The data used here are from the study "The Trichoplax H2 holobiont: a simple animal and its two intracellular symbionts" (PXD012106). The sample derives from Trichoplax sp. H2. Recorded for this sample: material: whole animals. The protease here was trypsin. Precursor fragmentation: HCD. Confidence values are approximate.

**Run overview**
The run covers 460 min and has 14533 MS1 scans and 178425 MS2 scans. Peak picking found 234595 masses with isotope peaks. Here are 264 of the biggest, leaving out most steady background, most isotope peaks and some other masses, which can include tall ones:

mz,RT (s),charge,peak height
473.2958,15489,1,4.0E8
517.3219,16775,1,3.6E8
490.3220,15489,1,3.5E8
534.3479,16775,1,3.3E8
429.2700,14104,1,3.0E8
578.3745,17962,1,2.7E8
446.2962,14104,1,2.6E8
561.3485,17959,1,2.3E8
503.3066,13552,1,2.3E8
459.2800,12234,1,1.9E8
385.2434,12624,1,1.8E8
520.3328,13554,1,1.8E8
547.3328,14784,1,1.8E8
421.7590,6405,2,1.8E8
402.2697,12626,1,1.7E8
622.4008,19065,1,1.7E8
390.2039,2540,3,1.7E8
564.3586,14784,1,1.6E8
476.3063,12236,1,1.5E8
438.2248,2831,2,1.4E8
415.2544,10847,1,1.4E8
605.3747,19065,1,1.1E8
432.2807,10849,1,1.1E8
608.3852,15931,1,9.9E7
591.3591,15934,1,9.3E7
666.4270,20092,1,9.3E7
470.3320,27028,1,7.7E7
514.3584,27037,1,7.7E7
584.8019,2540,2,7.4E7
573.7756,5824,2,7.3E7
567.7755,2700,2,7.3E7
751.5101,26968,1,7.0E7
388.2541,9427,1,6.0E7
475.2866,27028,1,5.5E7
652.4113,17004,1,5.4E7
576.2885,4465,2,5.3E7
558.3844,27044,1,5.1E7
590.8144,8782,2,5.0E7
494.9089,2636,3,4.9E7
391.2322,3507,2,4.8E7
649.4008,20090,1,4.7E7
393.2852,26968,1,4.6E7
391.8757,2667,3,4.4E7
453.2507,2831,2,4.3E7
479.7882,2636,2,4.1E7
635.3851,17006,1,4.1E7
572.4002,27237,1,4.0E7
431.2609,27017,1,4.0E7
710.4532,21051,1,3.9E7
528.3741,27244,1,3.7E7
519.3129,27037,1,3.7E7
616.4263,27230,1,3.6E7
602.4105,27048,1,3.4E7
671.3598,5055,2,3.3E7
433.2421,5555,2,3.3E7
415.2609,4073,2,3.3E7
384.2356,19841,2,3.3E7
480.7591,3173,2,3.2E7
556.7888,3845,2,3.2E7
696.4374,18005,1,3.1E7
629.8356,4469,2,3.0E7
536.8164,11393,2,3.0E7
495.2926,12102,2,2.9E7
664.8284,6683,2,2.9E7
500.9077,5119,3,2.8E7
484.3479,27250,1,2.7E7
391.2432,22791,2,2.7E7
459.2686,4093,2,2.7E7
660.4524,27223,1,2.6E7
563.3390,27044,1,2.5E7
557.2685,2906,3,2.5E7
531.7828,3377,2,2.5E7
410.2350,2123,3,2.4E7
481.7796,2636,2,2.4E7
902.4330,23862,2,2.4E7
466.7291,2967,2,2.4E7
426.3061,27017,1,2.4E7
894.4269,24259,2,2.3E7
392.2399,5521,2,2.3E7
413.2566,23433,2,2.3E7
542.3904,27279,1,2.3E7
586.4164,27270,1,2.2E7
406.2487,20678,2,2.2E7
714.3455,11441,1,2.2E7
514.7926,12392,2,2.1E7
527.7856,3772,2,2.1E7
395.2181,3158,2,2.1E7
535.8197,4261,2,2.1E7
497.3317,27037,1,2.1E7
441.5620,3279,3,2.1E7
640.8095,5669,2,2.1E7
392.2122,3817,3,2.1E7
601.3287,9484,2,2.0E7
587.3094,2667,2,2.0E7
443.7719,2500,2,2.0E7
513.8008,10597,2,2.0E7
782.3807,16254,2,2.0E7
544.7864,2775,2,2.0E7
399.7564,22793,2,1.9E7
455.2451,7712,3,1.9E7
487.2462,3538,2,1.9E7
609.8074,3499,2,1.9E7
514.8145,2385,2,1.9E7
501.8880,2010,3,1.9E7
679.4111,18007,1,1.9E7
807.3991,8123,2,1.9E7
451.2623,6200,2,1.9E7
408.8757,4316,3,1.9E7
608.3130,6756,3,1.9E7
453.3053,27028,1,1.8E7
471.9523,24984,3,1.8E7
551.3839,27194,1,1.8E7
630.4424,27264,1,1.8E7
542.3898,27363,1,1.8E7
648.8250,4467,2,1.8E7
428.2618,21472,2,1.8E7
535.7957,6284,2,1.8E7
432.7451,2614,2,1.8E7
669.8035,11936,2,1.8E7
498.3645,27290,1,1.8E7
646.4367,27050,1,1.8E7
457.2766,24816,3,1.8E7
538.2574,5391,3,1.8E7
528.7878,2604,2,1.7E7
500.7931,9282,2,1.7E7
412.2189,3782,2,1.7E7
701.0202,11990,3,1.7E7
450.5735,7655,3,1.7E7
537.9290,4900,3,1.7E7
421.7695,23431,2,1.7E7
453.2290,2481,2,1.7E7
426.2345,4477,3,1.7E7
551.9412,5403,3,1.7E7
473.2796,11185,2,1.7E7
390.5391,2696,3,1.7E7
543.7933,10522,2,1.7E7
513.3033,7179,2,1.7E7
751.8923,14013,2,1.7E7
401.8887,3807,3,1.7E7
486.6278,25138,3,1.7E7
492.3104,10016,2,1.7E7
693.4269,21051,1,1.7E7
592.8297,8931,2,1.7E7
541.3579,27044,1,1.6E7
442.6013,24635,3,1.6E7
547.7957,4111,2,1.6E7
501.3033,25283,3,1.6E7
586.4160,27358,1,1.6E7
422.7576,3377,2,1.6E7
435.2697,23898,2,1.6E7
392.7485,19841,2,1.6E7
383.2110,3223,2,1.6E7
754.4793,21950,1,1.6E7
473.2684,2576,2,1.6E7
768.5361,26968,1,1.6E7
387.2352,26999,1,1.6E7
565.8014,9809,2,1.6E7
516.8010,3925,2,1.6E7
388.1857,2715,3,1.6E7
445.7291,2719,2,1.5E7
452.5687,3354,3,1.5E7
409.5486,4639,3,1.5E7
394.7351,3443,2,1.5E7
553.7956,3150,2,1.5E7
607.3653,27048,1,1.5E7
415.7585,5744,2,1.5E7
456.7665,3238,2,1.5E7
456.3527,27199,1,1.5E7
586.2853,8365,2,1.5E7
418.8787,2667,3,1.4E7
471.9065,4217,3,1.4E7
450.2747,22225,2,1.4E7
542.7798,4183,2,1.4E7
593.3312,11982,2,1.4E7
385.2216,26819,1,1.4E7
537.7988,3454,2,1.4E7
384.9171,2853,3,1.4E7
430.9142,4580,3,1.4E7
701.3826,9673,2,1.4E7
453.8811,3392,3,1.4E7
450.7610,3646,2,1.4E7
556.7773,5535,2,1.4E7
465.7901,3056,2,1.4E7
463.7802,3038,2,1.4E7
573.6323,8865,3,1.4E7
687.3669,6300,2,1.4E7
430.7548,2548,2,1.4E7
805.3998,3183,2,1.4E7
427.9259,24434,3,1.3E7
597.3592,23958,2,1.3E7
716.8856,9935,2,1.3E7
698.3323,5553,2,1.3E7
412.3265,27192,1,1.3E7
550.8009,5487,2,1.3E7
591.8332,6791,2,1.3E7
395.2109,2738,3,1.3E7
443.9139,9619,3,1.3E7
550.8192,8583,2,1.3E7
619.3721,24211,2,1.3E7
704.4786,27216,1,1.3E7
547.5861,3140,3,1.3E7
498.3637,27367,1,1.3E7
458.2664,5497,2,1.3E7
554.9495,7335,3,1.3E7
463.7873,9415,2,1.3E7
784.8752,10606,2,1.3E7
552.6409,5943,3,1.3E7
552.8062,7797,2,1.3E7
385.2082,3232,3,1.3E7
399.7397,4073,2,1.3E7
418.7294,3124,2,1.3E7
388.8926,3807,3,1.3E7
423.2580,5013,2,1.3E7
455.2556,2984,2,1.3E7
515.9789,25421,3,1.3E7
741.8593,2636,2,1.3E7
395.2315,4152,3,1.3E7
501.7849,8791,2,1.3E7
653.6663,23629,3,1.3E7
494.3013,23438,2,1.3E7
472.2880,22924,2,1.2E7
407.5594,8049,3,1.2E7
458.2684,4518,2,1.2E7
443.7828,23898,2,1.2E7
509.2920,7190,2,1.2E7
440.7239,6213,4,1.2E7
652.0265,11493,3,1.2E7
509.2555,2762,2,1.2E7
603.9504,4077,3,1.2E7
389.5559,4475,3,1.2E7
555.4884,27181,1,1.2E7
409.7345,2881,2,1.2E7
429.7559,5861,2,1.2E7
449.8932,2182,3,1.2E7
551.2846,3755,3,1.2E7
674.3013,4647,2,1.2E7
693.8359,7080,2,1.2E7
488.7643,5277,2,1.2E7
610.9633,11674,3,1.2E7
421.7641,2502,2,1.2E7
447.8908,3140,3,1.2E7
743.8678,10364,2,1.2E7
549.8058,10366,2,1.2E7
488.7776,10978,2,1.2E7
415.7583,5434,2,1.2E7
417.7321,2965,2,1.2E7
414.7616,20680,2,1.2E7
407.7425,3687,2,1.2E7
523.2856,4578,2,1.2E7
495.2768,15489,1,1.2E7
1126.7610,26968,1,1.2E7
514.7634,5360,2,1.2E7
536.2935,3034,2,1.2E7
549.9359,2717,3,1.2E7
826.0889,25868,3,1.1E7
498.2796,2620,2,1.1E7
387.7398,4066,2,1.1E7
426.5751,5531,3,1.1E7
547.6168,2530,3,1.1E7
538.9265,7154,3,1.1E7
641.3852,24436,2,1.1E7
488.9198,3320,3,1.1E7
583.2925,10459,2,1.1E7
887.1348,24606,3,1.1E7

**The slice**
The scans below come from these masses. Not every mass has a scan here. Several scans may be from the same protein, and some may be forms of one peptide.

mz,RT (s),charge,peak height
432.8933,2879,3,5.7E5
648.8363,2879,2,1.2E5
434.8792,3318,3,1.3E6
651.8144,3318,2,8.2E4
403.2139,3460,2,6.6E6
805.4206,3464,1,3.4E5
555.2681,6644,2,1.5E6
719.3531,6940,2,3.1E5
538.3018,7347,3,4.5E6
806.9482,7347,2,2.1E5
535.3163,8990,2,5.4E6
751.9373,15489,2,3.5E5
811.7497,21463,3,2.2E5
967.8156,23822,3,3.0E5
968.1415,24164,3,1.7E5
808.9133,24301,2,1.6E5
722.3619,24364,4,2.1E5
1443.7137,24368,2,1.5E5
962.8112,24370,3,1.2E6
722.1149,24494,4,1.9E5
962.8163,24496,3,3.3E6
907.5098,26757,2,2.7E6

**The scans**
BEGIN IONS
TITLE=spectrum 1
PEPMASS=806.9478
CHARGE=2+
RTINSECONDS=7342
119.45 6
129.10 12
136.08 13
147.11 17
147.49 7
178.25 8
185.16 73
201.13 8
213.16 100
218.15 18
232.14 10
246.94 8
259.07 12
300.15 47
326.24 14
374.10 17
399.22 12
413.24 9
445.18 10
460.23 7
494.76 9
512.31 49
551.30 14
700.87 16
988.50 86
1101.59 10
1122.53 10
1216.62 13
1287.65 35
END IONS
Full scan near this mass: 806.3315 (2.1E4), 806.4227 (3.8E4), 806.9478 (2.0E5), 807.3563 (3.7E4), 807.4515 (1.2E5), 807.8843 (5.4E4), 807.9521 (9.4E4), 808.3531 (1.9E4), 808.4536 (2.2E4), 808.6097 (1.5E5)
Putative peptide: VIIADLPNSKGDATAK
Certainty: very likely
Ion assignments:
y(1)-18 129.10
y(1) 147.11
a(2) 185.16
y(2)-17 201.13
b(2) 213.16
y(2) 218.15
int IAD 300.15
b(3) 326.24
int IIAD 413.24
y(10)^2 494.76
b(5) 512.31
y(11)^2 551.30
y(14)^2 700.87
y(10) 988.50
y(11) 1101.59
y(12) 1216.62
y(13) 1287.65

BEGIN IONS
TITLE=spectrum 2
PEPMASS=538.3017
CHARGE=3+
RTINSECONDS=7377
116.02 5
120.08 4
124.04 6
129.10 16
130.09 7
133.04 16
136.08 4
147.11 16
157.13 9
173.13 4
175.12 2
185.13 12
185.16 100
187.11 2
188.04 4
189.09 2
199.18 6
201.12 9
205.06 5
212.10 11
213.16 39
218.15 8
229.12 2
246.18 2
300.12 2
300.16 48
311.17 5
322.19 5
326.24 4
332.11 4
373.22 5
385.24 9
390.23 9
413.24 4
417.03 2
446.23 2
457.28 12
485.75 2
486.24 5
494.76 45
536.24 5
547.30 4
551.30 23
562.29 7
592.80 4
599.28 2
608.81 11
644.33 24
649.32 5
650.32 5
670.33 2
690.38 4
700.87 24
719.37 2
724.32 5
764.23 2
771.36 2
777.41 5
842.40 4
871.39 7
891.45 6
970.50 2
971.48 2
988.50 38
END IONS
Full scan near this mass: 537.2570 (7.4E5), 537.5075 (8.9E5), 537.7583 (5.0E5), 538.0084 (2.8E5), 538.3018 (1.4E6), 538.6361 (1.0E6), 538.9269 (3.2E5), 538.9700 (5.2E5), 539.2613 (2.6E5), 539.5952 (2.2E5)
Same neutral mass as scan 1, at another charge. The peaks in common include scan 1's b(2), b(3), y(1), y(2), y(10), y(10)^2, y(11)^2 and y(14)^2.
Putative peptide: VIIADLPNSKGDATAK
Certainty: near certain
Ion assignments:
y(1)-18 129.10
y(1)-17 130.09
y(1) 147.11
int IA-28 157.13
int IA 185.13
a(2) 185.16
y(4)-17^2 187.11
y(2)-17 201.12
int PN 212.10
b(2) 213.16
y(2) 218.15
int DL 229.12
int IAD 300.16
b(3) 326.24
y(4) 390.23
int IIAD 413.24
y(9)^2 446.23
y(10)-18^2 485.75
y(10)-17^2 486.24
y(10)^2 494.76
y(11)^2 551.30
int PNSKGD 599.28
y(12)^2 608.81
y(13)^2 644.33
y(7) 690.38
y(14)^2 700.87
y(8) 777.41
y(9) 891.45
y(10)-18 970.50
y(10)-17 971.48
y(10) 988.50

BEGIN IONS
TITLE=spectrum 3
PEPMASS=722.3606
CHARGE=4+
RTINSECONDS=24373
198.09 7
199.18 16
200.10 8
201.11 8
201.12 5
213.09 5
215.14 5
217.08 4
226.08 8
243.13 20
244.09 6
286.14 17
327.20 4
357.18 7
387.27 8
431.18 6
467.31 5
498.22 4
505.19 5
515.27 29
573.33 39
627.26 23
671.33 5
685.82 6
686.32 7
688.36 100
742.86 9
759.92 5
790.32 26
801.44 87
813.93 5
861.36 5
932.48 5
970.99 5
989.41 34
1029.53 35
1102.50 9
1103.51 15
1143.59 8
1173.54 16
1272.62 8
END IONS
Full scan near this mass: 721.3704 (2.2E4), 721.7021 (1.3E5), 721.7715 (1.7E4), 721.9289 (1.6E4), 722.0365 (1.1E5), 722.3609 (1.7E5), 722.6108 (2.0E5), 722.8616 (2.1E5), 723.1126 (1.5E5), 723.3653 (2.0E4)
Putative peptide: LGDPDEYAQLAQSIIENPMLN(deam)GEVIR
Certainty: near certain
Ion assignments:
int AQ 200.10
int SI 201.12
int DP 213.09
int IE-28 215.14
int EN-18 226.08
int IE 243.13
int EN 244.09
b(3) 286.14
int IEN 357.18
y(3) 387.27
b(5) 498.22
y(9)^2 515.27
y(5) 573.33
b(6) 627.26
y(6)-17 671.33
y(6) 688.36
b(7) 790.32
y(7) 801.44
b(8) 861.36
y(8) 932.48
b(9) 989.41
y(9) 1029.53
b(10) 1102.50
y(10) 1143.59
b(11) 1173.54
y(11) 1272.62

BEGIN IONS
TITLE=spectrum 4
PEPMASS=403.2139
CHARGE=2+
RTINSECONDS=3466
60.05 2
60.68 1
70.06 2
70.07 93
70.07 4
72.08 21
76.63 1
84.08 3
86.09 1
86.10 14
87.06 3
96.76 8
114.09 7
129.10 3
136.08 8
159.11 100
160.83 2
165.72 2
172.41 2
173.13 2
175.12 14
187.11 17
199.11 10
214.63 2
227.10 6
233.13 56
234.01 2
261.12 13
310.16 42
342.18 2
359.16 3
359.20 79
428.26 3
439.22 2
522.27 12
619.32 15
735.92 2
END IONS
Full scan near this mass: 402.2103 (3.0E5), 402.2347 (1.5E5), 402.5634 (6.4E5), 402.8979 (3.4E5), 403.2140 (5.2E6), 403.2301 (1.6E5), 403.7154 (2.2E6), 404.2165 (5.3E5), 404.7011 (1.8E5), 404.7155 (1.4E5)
Putative peptide: SVPYPSR
Certainty: very likely
Ion assignments:
a(1) 60.05
P immonium 70.07
V immonium 72.08
Y immonium 136.08
a(2) 159.11
y(1) 175.12
b(2) 187.11
int PY-28 233.13
int PY 261.12
y(5)^2 310.16
y(3)-17 342.18
y(3) 359.20
y(4) 522.27
y(5) 619.32

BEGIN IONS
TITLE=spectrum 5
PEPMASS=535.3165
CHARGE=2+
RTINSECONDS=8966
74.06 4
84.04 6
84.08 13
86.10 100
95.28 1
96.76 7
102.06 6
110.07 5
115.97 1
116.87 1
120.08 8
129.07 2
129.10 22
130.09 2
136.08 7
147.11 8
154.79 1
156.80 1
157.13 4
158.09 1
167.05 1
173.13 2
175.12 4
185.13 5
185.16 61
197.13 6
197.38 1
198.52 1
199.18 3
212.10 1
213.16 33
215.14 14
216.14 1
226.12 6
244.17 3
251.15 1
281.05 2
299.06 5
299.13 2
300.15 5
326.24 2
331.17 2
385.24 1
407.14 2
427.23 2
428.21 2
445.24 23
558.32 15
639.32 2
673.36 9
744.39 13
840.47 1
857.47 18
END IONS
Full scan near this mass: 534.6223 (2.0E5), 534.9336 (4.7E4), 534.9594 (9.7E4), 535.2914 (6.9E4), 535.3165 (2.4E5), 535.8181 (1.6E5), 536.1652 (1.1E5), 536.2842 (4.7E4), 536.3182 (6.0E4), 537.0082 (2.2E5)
Relative to scan 1, this peptide measures about 543.26 Da lighter. Shared peaks include that scan's b(2), b(3) and y(1). Shifted by that mass: scan 1's y(10) to 445.24 (y(4) here), y(11) to 558.32 (y(5) here), y(13) to 744.39 (y(7) here).
Putative peptide: VIIADLPNSK
Certainty: near certain
Ion assignments:
K-17 immonium 84.08
L/I immonium 86.10
y(1)-18 129.10
y(1)-17 130.09
y(1) 147.11
int IA-28 157.13
int IA 185.13
a(2) 185.16
int PN 212.10
b(2) 213.16
int PNS 299.13
int IAD 300.15
b(3) 326.24
y(4)-18 427.23
y(4)-17 428.21
y(4) 445.24
y(5) 558.32
y(7) 744.39
y(8) 857.47

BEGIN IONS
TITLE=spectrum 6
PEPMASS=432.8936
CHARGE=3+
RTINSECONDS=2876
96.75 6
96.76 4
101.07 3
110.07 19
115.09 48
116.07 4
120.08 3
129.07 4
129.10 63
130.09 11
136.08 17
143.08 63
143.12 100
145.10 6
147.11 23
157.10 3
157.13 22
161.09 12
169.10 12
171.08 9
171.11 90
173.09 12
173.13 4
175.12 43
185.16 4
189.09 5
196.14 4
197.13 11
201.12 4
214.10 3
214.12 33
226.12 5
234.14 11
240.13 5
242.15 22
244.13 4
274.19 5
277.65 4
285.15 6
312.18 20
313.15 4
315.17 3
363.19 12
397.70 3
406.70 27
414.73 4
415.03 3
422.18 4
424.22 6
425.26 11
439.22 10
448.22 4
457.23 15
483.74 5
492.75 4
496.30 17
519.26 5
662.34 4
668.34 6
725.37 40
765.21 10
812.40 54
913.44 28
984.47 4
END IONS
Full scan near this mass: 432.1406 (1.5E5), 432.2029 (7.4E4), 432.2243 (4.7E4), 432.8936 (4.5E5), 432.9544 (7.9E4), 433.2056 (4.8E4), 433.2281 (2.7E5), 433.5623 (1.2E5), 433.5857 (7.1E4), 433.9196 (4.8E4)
Putative peptide: VAAAATSGGDAIHR
Certainty: near certain
Ion assignments:
H immonium 110.07
int AA-28 115.09
int AA 143.08
a(2) 143.12
int AT-28 145.10
int TS-28 161.09
int TS-18 171.08
b(2) 171.11
int AT 173.09
y(1) 175.12
int TS 189.09
int AAA 214.12
int AAT-18 226.12
b(3) 242.15
int AAT 244.13
int AAAA 285.15
y(2) 312.18
int AAAT 315.17
y(7)^2 363.19
y(8)-18^2 397.70
y(8)^2 406.70
y(3) 425.26
y(9)-18^2 448.22
y(9)^2 457.23
y(10)-18^2 483.74
y(10)^2 492.75
y(4) 496.30
y(11)-18^2 519.26
y(6) 668.34
y(7) 725.37
y(8) 812.40
y(9) 913.44
y(10) 984.47

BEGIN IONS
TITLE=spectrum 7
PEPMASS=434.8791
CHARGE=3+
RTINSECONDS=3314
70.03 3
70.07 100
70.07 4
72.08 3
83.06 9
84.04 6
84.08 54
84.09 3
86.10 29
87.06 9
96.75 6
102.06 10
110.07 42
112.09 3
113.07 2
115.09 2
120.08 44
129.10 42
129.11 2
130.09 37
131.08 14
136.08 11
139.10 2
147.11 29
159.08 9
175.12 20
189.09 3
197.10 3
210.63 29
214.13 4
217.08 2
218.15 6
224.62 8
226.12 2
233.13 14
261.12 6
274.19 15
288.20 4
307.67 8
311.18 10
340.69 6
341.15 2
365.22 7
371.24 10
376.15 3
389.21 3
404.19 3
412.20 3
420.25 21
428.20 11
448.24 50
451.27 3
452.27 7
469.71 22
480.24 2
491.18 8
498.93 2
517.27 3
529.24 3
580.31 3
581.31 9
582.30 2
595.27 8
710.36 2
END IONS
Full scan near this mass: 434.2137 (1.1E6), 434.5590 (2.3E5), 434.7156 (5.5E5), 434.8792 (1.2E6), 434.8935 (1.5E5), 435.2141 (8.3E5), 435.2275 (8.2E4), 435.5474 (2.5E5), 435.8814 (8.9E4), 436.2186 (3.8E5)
Putative peptide: RGPHPYDDFAK
Certainty: near certain
Ion assignments:
P immonium 70.07
K-17 immonium 84.08
H immonium 110.07
R-17 immonium 112.09
F immonium 120.08
y(1)-18 129.10
a(1) 129.11
y(1)-17 130.09
Y immonium 136.08
y(1) 147.11
b(2)-17 197.10
b(2) 214.13
y(2) 218.15
b(4)^2 224.62
int PY-28 233.13
int PY 261.12
b(3) 311.18
y(3) 365.22
int PYD 376.15
b(7)^2 412.20
a(4) 420.25
y(7)^2 428.20
b(4) 448.24
b(8)^2 469.71
y(4) 480.24
int PYDD 491.18
y(5) 595.27

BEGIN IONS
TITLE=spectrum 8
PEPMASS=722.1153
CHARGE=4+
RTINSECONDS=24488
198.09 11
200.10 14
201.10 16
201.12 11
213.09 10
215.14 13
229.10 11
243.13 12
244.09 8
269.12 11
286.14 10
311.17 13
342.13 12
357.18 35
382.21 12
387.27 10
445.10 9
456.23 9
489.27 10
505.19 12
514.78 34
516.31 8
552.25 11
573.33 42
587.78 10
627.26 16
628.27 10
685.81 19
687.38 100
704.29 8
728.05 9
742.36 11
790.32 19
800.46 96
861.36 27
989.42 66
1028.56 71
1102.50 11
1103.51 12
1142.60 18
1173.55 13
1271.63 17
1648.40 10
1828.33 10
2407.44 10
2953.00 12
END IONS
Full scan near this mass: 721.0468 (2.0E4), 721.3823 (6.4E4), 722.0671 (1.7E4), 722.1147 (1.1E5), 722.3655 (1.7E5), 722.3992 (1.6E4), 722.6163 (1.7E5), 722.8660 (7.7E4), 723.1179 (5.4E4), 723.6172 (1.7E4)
Against scan 3, this peptide measures about 0.98 Da lighter. Recurring here: that scan's b(6), b(7), b(8), b(9), b(10), b(11), y(3) and y(5). Shifted by that mass, divided by the ion's charge: scan 3's y(6) to 687.38, y(7) to 800.46, y(9) to 1028.56, y(9)^2 to 514.78, y(10) to 1142.60.
Putative peptide: LGDPDEYAQLAQSIIENPMLNGEVIR
Certainty: near certain
Ion assignments:
int AQ 200.10
int SI 201.12
int DP 213.09
int IE-28 215.14
int IE 243.13
int EN 244.09
b(3) 286.14
int PDE 342.13
int IEN 357.18
y(3) 387.27
int NPML 456.23
int PDEY 505.19
y(9)^2 514.78
y(4) 516.31
y(5) 573.33
b(6) 627.26
y(6) 687.38
int PDEYAQ 704.29
b(7) 790.32
y(7) 800.46
b(8) 861.36
b(9) 989.42
y(9) 1028.56
b(10) 1102.50
b(10) M+1 1103.51
y(10) 1142.60
b(11) 1173.55
y(11) 1271.63

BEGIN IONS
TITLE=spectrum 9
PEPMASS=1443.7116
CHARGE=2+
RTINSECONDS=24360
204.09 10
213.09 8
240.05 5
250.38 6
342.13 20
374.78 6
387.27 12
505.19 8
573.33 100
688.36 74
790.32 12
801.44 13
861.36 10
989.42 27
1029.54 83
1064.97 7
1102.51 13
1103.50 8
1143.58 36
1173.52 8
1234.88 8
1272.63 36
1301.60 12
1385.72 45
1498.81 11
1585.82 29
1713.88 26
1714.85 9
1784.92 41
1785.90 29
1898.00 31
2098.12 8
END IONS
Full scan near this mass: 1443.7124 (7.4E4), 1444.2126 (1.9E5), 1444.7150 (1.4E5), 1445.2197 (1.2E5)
The same neutral mass as scan 3, at another charge and at about the same time. The peaks in common include scan 3's b(10), y(3), y(5), y(6), y(7), y(9), y(10) and y(11).
Putative peptide: LGDPDEYAQLAQSIIENPMLN(deam)GEVIR
Certainty: near certain
Ion assignments:
int DP 213.09
y(3) 387.27
int PDEY 505.19
y(5) 573.33
y(6) 688.36
b(7) 790.32
y(7) 801.44
b(8) 861.36
b(9) 989.42
y(9) 1029.54
b(10) 1102.51
y(10) 1143.58
y(11) 1272.63
b(12) 1301.60
y(12) 1385.72
y(13) 1498.81
y(14) 1585.82
y(15) 1713.88
y(16) 1784.92
y(17) 1898.00

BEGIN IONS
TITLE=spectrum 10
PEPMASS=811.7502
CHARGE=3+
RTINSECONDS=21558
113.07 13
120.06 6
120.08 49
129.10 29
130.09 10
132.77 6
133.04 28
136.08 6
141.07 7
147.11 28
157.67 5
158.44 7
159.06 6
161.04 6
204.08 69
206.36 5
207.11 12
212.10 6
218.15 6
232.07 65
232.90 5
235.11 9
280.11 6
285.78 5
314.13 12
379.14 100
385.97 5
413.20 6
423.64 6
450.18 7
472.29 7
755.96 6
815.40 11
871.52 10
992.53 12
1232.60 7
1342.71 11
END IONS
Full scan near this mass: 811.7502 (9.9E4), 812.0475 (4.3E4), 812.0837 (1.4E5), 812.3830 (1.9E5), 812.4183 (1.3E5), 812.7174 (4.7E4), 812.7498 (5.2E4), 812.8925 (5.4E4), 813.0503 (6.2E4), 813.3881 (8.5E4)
Putative peptide: C(cam)AFAPTDVTKEQDVLNAIELAK
Certainty: very likely
Ion assignments:
F immonium 120.08
y(1)-18 129.10
y(1)-17 130.09
a(1) 133.04
y(1) 147.11
a(2) 204.08
y(2) 218.15
b(2) 232.07
int PTD 314.13
b(3) 379.14
int PTDV 413.20
b(4) 450.18
y(8) 871.52
y(18)^2 992.53
y(12) 1342.71

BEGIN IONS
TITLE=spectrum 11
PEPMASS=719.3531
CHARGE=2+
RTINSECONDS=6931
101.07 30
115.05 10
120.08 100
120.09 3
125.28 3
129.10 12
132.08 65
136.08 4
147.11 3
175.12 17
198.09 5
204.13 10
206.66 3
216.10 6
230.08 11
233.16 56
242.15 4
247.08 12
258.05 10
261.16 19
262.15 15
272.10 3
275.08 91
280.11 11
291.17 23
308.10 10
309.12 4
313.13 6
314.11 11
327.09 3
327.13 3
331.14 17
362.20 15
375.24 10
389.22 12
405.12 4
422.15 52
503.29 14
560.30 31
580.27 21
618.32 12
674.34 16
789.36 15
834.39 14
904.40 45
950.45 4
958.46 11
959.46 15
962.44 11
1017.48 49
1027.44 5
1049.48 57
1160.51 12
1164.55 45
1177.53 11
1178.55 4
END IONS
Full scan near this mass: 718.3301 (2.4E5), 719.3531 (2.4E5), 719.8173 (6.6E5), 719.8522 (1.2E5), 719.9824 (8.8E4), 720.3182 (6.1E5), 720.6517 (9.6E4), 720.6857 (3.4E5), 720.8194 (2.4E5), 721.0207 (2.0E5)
Putative peptide: FLQSQDTDQLSR
Certainty: near certain
Ion assignments:
Q immonium 101.07
F immonium 120.08
y(1) 175.12
a(2) 233.16
b(2) 261.16
y(2) 262.15
y(3) 375.24
b(3) 389.22
y(4) 503.29
y(10)-18^2 580.27
y(5) 618.32
y(7) 834.39
y(8) 962.44
y(9) 1049.48
y(10)-17 1160.51
y(10) 1177.53
Another precursor seems to contribute: NC(cam)FIDDNPTASGK, 2+, precursor 719.82. Ions: y(1) 147.11, y(2) 204.13, b(2) 275.08, y(3) 291.17, y(4) 362.20, b(3) 422.15, y(6) 560.30, y(7) 674.34, y(9) 904.40, y(10) 1017.48, y(11) 1164.55

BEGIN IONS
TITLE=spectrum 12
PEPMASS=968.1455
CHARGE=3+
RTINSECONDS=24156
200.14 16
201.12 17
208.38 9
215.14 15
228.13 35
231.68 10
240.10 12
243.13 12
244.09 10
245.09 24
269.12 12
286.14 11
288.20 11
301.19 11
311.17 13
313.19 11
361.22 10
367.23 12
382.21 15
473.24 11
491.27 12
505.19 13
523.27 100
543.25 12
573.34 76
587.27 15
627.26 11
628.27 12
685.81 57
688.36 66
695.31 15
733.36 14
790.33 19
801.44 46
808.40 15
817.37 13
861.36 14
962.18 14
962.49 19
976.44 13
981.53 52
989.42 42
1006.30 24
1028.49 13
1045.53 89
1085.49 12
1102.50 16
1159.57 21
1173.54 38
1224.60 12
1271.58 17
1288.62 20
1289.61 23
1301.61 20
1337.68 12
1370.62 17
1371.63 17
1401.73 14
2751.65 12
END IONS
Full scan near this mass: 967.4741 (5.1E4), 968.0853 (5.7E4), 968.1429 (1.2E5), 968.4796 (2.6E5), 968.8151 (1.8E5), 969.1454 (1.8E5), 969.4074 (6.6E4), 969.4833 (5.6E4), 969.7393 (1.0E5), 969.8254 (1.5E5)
Relative to scan 3, this peptide measures about 16.00 Da heavier. The peaks in common include that scan's b(7), b(8), b(9), b(10), b(11), y(5), y(6) and y(7). Shifted by that mass, divided by the ion's charge: scan 3's y(9) to 1045.53, y(9)^2 to 523.27, y(10) to 1159.57, y(11) to 1288.62.
Putative peptide: LGDPDEYAQLAQSIIENPM(ox)LN(deam)GEVIR
Certainty: near certain
Ion assignments:
int SI 201.12
int IE-28 215.14
int IE 243.13
int EN 244.09
int PM(ox) 245.09
b(3) 286.14
y(2) 288.20
y(9)-64^2 491.27
y(9)^2 523.27
y(5) 573.34
b(6) 627.26
y(6) 688.36
b(7) 790.33
y(7) 801.44
b(8) 861.36
y(9)-64 981.53
b(9) 989.42
y(9)-17 1028.49
y(9) 1045.53
b(10) 1102.50
y(10) 1159.57
b(11) 1173.54
y(11)-17 1271.58
y(11) 1288.62
y(11) M+1 1289.61
b(12) 1301.61
b(13)-18 1370.62
b(13)-18 M+1 1371.63

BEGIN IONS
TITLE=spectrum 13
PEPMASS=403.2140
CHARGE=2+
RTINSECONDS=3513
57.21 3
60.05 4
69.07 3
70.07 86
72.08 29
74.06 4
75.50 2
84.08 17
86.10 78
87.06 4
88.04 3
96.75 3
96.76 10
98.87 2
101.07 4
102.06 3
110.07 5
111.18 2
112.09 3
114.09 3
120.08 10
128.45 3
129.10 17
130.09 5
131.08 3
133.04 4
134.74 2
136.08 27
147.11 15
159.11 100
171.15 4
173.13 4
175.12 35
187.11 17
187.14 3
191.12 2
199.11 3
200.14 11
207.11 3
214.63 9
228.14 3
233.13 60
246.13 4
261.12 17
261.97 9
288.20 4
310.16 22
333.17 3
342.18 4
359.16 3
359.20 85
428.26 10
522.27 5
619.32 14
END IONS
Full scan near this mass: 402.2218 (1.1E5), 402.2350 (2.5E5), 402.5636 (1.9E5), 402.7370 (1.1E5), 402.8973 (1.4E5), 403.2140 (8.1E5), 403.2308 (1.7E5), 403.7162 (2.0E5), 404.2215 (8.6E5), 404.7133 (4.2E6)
The same precursor as scan 4. The peaks in common include scan 4's b(2), y(1), y(3), y(4), y(5) and y(5)^2.
Putative peptide: SVPYPSR
Certainty: very likely
Ion assignments:
a(1) 60.05
P immonium 70.07
V immonium 72.08
R-17 immonium 112.09
Y immonium 136.08
a(2) 159.11
y(1) 175.12
b(2) 187.11
int PY-28 233.13
int PY 261.12
y(5)^2 310.16
y(3)-17 342.18
y(3) 359.20
y(4) 522.27
y(5) 619.32

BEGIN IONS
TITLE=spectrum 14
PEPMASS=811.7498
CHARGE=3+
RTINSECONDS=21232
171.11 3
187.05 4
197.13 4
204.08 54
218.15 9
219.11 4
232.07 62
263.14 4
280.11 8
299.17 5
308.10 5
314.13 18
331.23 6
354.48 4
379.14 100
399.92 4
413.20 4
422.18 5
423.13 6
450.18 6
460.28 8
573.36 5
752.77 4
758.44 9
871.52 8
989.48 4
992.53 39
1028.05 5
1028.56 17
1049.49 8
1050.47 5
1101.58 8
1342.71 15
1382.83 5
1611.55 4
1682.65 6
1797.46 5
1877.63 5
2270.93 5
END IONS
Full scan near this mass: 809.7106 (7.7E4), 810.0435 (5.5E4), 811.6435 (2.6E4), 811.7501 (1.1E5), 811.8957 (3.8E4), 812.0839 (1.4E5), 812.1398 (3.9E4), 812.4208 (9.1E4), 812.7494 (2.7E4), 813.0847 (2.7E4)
The same precursor as scan 10, but 5 min earlier. Shared peaks include scan 10's b(2), b(3), b(4), y(2), y(8), y(12) and y(18)^2.
Putative peptide: C(cam)AFAPTDVTKEQDVLNAIELAK
Certainty: very likely
Ion assignments:
a(2) 204.08
y(2) 218.15
int AF 219.11
b(2) 232.07
int LNA 299.17
int PTD 314.13
y(3) 331.23
b(3) 379.14
int PTDV 413.20
a(4) 422.18
b(4) 450.18
y(4) 460.28
y(5) 573.36
y(7) 758.44
y(8) 871.52
y(18)^2 992.53
y(19)^2 1028.05
y(20)^2 1101.58
y(12) 1342.71

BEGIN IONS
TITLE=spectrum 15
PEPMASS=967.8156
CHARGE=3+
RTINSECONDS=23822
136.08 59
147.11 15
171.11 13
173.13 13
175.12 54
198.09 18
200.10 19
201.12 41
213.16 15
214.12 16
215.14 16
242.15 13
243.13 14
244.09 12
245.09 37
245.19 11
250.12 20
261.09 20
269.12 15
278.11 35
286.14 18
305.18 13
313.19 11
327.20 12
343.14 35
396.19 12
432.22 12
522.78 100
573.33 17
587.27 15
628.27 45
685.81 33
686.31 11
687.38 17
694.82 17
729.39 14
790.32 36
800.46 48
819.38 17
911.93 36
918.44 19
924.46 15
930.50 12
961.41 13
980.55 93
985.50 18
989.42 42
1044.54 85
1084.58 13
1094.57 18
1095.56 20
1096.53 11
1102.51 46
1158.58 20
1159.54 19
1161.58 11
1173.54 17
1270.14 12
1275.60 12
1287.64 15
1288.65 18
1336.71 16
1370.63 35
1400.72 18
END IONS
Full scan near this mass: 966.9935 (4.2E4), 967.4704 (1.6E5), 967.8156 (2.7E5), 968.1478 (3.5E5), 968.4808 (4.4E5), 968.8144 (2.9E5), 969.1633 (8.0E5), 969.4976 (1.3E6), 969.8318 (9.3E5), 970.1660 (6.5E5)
Compared with scan 12, this peptide measures about 0.99 Da lighter. The peaks in common include that scan's b(3), b(7), b(9), b(10), b(11) and y(5). Moved by the same mass, divided by the ion's charge: that scan's y(6) to 687.38, y(7) to 800.46, y(9) to 1044.54, y(9)^2 to 522.78, y(10) to 1158.58.
Putative peptide: LGDPDEYAQLAQSIIENPM(ox)LNGEVIR
Certainty: near certain
Ion assignments:
Y immonium 136.08
b(2) 171.11
int SI-28 173.13
y(1) 175.12
int AQ 200.10
int SI 201.12
int VI 213.16
int IE-28 215.14
int QL 242.15
int IE 243.13
int EN 244.09
int PM(ox) 245.09
b(3) 286.14
int AQL 313.19
y(9)^2 522.78
y(5) 573.33
y(6) 687.38
b(7) 790.32
y(7) 800.46
y(9)-64 980.55
b(9) 989.42
y(9) 1044.54
b(10) 1102.51
y(10) 1158.58
b(11) 1173.54
y(11) 1287.64
y(11) M+1 1288.65
y(12)-64 1336.71
b(13)-18 1370.63
y(12) 1400.72

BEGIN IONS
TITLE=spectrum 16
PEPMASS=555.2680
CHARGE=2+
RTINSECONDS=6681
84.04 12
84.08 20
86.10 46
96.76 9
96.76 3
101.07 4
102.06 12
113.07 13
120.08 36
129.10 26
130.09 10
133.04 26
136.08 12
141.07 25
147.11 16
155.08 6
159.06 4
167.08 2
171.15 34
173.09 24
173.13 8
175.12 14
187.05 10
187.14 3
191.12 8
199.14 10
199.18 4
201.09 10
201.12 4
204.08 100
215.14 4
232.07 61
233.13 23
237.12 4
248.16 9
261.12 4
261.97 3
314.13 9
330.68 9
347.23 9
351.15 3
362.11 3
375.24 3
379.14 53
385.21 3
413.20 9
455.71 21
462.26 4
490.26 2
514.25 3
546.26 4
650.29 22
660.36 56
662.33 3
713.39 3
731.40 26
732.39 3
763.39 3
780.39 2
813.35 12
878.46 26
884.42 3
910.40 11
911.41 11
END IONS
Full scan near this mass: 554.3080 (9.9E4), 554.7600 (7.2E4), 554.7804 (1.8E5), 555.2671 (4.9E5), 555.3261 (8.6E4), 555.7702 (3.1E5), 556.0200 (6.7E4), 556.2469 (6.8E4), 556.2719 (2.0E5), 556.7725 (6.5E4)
Against scan 14, the neutral mass is about 1323.71 Da lighter. The peaks in common include scan 14's b(2) and b(3). Shifted by that mass, divided by the ion's charge: that scan's y(18)^2 to 330.68 (y(6)^2 here).
Putative peptide: C(cam)AFAPTDVTK
Certainty: near certain
Ion assignments:
K-17 immonium 84.08
F immonium 120.08
y(1)-18 129.10
y(1)-17 130.09
a(1) 133.04
y(1) 147.11
int VT-28 173.13
int VT 201.12
a(2) 204.08
b(2) 232.07
y(2) 248.16
int PTD 314.13
y(6)^2 330.68
y(3) 347.23
a(3) 351.15
b(3) 379.14
int PTDV 413.20
y(4) 462.26
int PTDVT 514.25
prec-18^2 546.26
y(6) 660.36
y(7) 731.40
y(8) 878.46

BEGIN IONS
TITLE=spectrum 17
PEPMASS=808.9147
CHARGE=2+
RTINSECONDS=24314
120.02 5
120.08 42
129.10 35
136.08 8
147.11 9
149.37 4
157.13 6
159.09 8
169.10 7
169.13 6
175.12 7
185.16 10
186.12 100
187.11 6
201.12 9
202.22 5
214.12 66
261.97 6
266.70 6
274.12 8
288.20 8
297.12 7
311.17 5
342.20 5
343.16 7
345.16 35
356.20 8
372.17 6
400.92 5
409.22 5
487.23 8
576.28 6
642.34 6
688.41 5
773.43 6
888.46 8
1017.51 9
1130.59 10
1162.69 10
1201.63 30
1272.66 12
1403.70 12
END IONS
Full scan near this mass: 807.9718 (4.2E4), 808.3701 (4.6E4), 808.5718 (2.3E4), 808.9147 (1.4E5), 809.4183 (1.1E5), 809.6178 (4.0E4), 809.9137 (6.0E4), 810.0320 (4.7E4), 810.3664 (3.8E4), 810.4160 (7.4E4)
Putative peptide: NVMAAIEDLEELAAK
Certainty: near certain
Ion assignments:
y(1)-18 129.10
y(1) 147.11
a(2) 186.12
y(2)-17 201.12
b(2) 214.12
int MAA 274.12
b(3) 345.16
int LEE 372.17
b(5) 487.23
y(6)-18 642.34
y(7) 773.43
y(8) 888.46
y(9) 1017.51
y(10) 1130.59
y(11) 1201.63
y(12) 1272.66
y(13) 1403.70

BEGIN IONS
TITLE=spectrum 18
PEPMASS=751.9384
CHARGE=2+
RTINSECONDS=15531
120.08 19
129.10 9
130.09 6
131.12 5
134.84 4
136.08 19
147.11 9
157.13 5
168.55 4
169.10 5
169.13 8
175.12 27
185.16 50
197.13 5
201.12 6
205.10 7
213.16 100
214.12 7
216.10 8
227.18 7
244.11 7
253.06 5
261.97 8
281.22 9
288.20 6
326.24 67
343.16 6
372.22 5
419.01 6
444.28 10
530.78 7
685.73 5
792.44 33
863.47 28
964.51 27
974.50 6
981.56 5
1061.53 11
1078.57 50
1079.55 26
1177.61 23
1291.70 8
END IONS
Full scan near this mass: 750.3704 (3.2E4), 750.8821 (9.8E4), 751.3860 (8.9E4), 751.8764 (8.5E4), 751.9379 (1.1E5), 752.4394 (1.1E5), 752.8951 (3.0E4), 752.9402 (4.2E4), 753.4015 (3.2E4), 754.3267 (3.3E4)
Putative peptide: VLLVNTAGSFNVIR
Certainty: near certain
Ion assignments:
F immonium 120.08
y(1) 175.12
a(2) 185.16
b(2) 213.16
int VN 214.12
int NT 216.10
int LL 227.18
y(2) 288.20
b(3) 326.24
y(10)-18^2 530.78
y(7) 792.44
y(8) 863.47
y(9) 964.51
y(10)-17 1061.53
y(10) 1078.57
y(11) 1177.61

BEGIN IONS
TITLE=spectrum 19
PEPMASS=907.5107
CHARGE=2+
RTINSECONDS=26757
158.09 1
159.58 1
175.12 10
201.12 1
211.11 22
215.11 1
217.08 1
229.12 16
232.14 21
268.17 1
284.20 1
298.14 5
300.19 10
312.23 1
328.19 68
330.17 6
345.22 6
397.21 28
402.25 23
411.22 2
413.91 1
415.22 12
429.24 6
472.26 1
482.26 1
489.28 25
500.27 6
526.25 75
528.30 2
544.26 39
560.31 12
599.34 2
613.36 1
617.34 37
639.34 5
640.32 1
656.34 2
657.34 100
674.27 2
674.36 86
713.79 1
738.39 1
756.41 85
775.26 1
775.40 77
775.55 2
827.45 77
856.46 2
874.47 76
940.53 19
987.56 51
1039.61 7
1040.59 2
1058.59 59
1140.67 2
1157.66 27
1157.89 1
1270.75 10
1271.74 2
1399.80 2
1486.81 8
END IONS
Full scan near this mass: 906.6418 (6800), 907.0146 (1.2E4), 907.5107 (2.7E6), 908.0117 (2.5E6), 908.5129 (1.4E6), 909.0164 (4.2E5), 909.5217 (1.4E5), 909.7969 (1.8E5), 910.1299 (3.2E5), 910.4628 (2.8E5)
Putative peptide: (ac)-SVVSELVALVTGGASGLGR
Certainty: very likely
Ion assignments:
y(1)-17 158.09
y(1) 175.12
a(2) 201.12
b(2)-18 211.11
y(2)-17 215.11
int SE 217.08
b(2) 229.12
y(2) 232.14
int LVA 284.20
a(3) 300.19
b(3) 328.19
int SEL 330.17
y(3) 345.22
b(4)-18 397.21
y(4) 402.25
b(4) 415.22
int VSEL 429.24
y(5) 489.28
b(5)-18 526.25
b(5) 544.26
y(6) 560.31
y(7) 617.34
b(6)-18 639.34
y(8)-18 656.34
b(6) 657.34
y(8) 674.36
b(7)-18 738.39
b(7) 756.41
y(9) 775.40
b(8) 827.45
y(10)-18 856.46
y(10) 874.47
b(9) 940.53
y(11) 987.56
b(10) 1039.61
y(12) 1058.59
y(13) 1157.66
y(14) 1270.75
y(15) 1399.80
y(16) 1486.81

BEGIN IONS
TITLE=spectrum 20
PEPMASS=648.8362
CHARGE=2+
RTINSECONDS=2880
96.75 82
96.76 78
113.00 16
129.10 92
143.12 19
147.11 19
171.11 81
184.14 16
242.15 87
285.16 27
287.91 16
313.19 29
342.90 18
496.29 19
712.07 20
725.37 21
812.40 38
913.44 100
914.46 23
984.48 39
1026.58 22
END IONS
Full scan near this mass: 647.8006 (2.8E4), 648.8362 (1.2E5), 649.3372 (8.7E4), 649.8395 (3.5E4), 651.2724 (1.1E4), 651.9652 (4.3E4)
Same neutral mass as scan 6, in a different charge state and at about the same time. The peaks in common include scan 6's b(2), b(3), y(4), y(7), y(8), y(9) and y(10).
Putative peptide: VAAAATSGGDAIHR
Certainty: near certain
Ion assignments:
a(2) 143.12
b(2) 171.11
b(3) 242.15
int AAAA 285.16
b(4) 313.19
y(4) 496.29
y(7) 725.37
y(8) 812.40
y(9) 913.44
y(10) 984.48

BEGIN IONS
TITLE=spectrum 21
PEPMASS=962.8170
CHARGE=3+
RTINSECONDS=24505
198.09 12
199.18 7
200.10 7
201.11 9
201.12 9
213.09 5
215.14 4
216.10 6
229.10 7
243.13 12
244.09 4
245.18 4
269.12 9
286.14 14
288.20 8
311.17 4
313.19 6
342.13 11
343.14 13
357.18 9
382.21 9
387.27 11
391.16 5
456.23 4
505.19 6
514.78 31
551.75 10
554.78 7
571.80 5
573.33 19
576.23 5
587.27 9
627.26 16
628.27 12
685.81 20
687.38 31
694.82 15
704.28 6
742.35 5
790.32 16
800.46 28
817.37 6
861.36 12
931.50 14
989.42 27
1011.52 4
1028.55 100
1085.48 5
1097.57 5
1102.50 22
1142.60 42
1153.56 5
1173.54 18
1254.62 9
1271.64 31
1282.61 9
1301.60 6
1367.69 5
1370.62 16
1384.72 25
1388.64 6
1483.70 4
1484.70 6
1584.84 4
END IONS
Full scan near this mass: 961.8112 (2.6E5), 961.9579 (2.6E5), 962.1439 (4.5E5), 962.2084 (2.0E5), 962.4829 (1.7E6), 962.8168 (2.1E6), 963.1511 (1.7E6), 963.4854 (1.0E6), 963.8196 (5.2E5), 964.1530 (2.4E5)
Putative peptide: LGDPDEYAQLAQSIIENPMLNGEVIR picked at isotope +1
Certainty: near certain
Ion assignments:
int QS-18 198.09
int AQ 200.10
int PM-28 201.11
int SI 201.12
int DP 213.09
int IE-28 215.14
int QS 216.10
int PM 229.10
int IE 243.13
int EN 244.09
b(3) 286.14
y(2) 288.20
int AQL 313.19
int PDE 342.13
int NPM 343.14
int IEN 357.18
y(3) 387.27
int NPML 456.23
int PDEY 505.19
y(9)^2 514.78
y(10)^2 571.80
y(5) 573.33
int PDEYA 576.23
b(6) 627.26
y(6) 687.38
int PDEYAQ 704.28
b(7) 790.32
y(7) 800.46
b(8) 861.36
y(8) 931.50
b(9) 989.42
y(9)-17 1011.52
y(9) 1028.55
b(10)-17 1085.48
b(10) 1102.50
y(10) 1142.60
b(11) 1173.54
y(11)-17 1254.62
y(11) 1271.64
b(12) 1301.60
y(12)-17 1367.69
b(13)-18 1370.62
y(12) 1384.72
b(13) 1388.64
b(14)-18 1483.70
b(14)-17 1484.70
y(14) 1584.84

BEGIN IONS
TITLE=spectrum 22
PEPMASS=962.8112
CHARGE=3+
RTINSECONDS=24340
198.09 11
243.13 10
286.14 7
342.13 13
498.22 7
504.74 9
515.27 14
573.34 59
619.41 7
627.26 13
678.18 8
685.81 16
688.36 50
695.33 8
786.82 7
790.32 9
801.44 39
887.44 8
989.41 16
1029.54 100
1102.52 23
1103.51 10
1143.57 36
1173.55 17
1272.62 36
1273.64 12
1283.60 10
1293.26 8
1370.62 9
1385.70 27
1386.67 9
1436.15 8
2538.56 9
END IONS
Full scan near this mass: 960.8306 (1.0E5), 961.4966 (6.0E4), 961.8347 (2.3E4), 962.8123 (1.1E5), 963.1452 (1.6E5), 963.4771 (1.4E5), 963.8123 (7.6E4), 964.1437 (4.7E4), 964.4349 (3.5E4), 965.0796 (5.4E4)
The same neutral mass as scan 3, in a different charge state. Shared peaks include scan 3's b(11), y(5), y(6), y(7), y(9), y(9)^2, y(10) and y(11).
Putative peptide: LGDPDEYAQLAQSIIENPMLN(deam)GEVIR
Certainty: near certain
Ion assignments:
int IE 243.13
b(3) 286.14
int PDE 342.13
b(5) 498.22
y(9)^2 515.27
y(5) 573.34
b(6) 627.26
y(6) 688.36
b(7) 790.32
y(7) 801.44
b(9) 989.41
y(9) 1029.54
b(10) 1102.52
y(10) 1143.57
b(11) 1173.55
y(11) 1272.62
b(12)-18 1283.60
b(13)-18 1370.62
y(12) 1385.70

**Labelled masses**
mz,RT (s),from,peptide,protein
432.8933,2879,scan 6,VAAAATSGGDAIHR,Uncharacterized protein (B3SAD1)
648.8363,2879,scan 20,VAAAATSGGDAIHR,Uncharacterized protein (B3SAD1)
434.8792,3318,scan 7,RGPHPYDDFAK,3-hydroxyacyl-CoA dehydrogenase type-2 (B3RSU4)
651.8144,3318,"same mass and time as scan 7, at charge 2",RGPHPYDDFAK,3-hydroxyacyl-CoA dehydrogenase type-2 (B3RSU4)
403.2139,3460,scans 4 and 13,SVPYPSR,3-hydroxyacyl-CoA dehydrogenase type-2 (B3RSU4)
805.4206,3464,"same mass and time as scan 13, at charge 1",SVPYPSR,3-hydroxyacyl-CoA dehydrogenase type-2 (B3RSU4)
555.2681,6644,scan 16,C(cam)AFAPTDVTK,3-hydroxyacyl-CoA dehydrogenase type-2 (B3RSU4)
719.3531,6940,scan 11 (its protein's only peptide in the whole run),FLQSQDTDQLSR,Uncharacterized protein (B3RI22) (rests on one peptide)
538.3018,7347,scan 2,VIIADLPNSKGDATAK,3-hydroxyacyl-CoA dehydrogenase type-2 (B3RSU4)
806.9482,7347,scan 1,VIIADLPNSKGDATAK,3-hydroxyacyl-CoA dehydrogenase type-2 (B3RSU4)
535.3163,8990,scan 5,VIIADLPNSK,3-hydroxyacyl-CoA dehydrogenase type-2 (B3RSU4)
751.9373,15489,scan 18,VLLVNTAGSFNVIR,3-hydroxyacyl-CoA dehydrogenase type-2 (B3RSU4)
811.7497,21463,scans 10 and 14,C(cam)AFAPTDVTKEQDVLNAIELAK,3-hydroxyacyl-CoA dehydrogenase type-2 (B3RSU4)
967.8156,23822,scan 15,LGDPDEYAQLAQSIIENPM(ox)LNGEVIR,3-hydroxyacyl-CoA dehydrogenase type-2 (B3RSU4)
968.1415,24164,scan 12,LGDPDEYAQLAQSIIENPM(ox)LN(deam)GEVIR,3-hydroxyacyl-CoA dehydrogenase type-2 (B3RSU4)
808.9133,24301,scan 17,NVMAAIEDLEELAAK,Uncharacterized protein (B3SAD1)
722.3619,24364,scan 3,LGDPDEYAQLAQSIIENPMLN(deam)GEVIR,3-hydroxyacyl-CoA dehydrogenase type-2 (B3RSU4)
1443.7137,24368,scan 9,LGDPDEYAQLAQSIIENPMLN(deam)GEVIR,3-hydroxyacyl-CoA dehydrogenase type-2 (B3RSU4)
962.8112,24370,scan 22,LGDPDEYAQLAQSIIENPMLN(deam)GEVIR,3-hydroxyacyl-CoA dehydrogenase type-2 (B3RSU4)
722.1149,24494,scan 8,LGDPDEYAQLAQSIIENPMLNGEVIR,3-hydroxyacyl-CoA dehydrogenase type-2 (B3RSU4)
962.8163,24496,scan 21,LGDPDEYAQLAQSIIENPMLNGEVIR picked at isotope +1,3-hydroxyacyl-CoA dehydrogenase type-2 (B3RSU4)
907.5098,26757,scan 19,(ac)-SVVSELVALVTGGASGLGR,3-hydroxyacyl-CoA dehydrogenase type-2 (B3RSU4)

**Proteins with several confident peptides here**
- Scans 1, 2, 3, 4, 5, 7, 8, 9, 10, 12, 13, 14, 15, 16, 18, 19, 21 and 22: 9 peptides of 3-hydroxyacyl-CoA dehydrogenase type-2 (TRIADDRAFT_22420, B3RSU4, Trichoplax adhaerens). These scans cover residues 2-20, 33-48, 54-75, 100-124 and 220-252 of its 261 residues.
- Scans 6, 17 and 20: 2 peptides of Uncharacterized protein (TRIADDRAFT_32291, B3SAD1, Trichoplax adhaerens). These scans cover residues 10-24 and 97-110 of its 543 residues.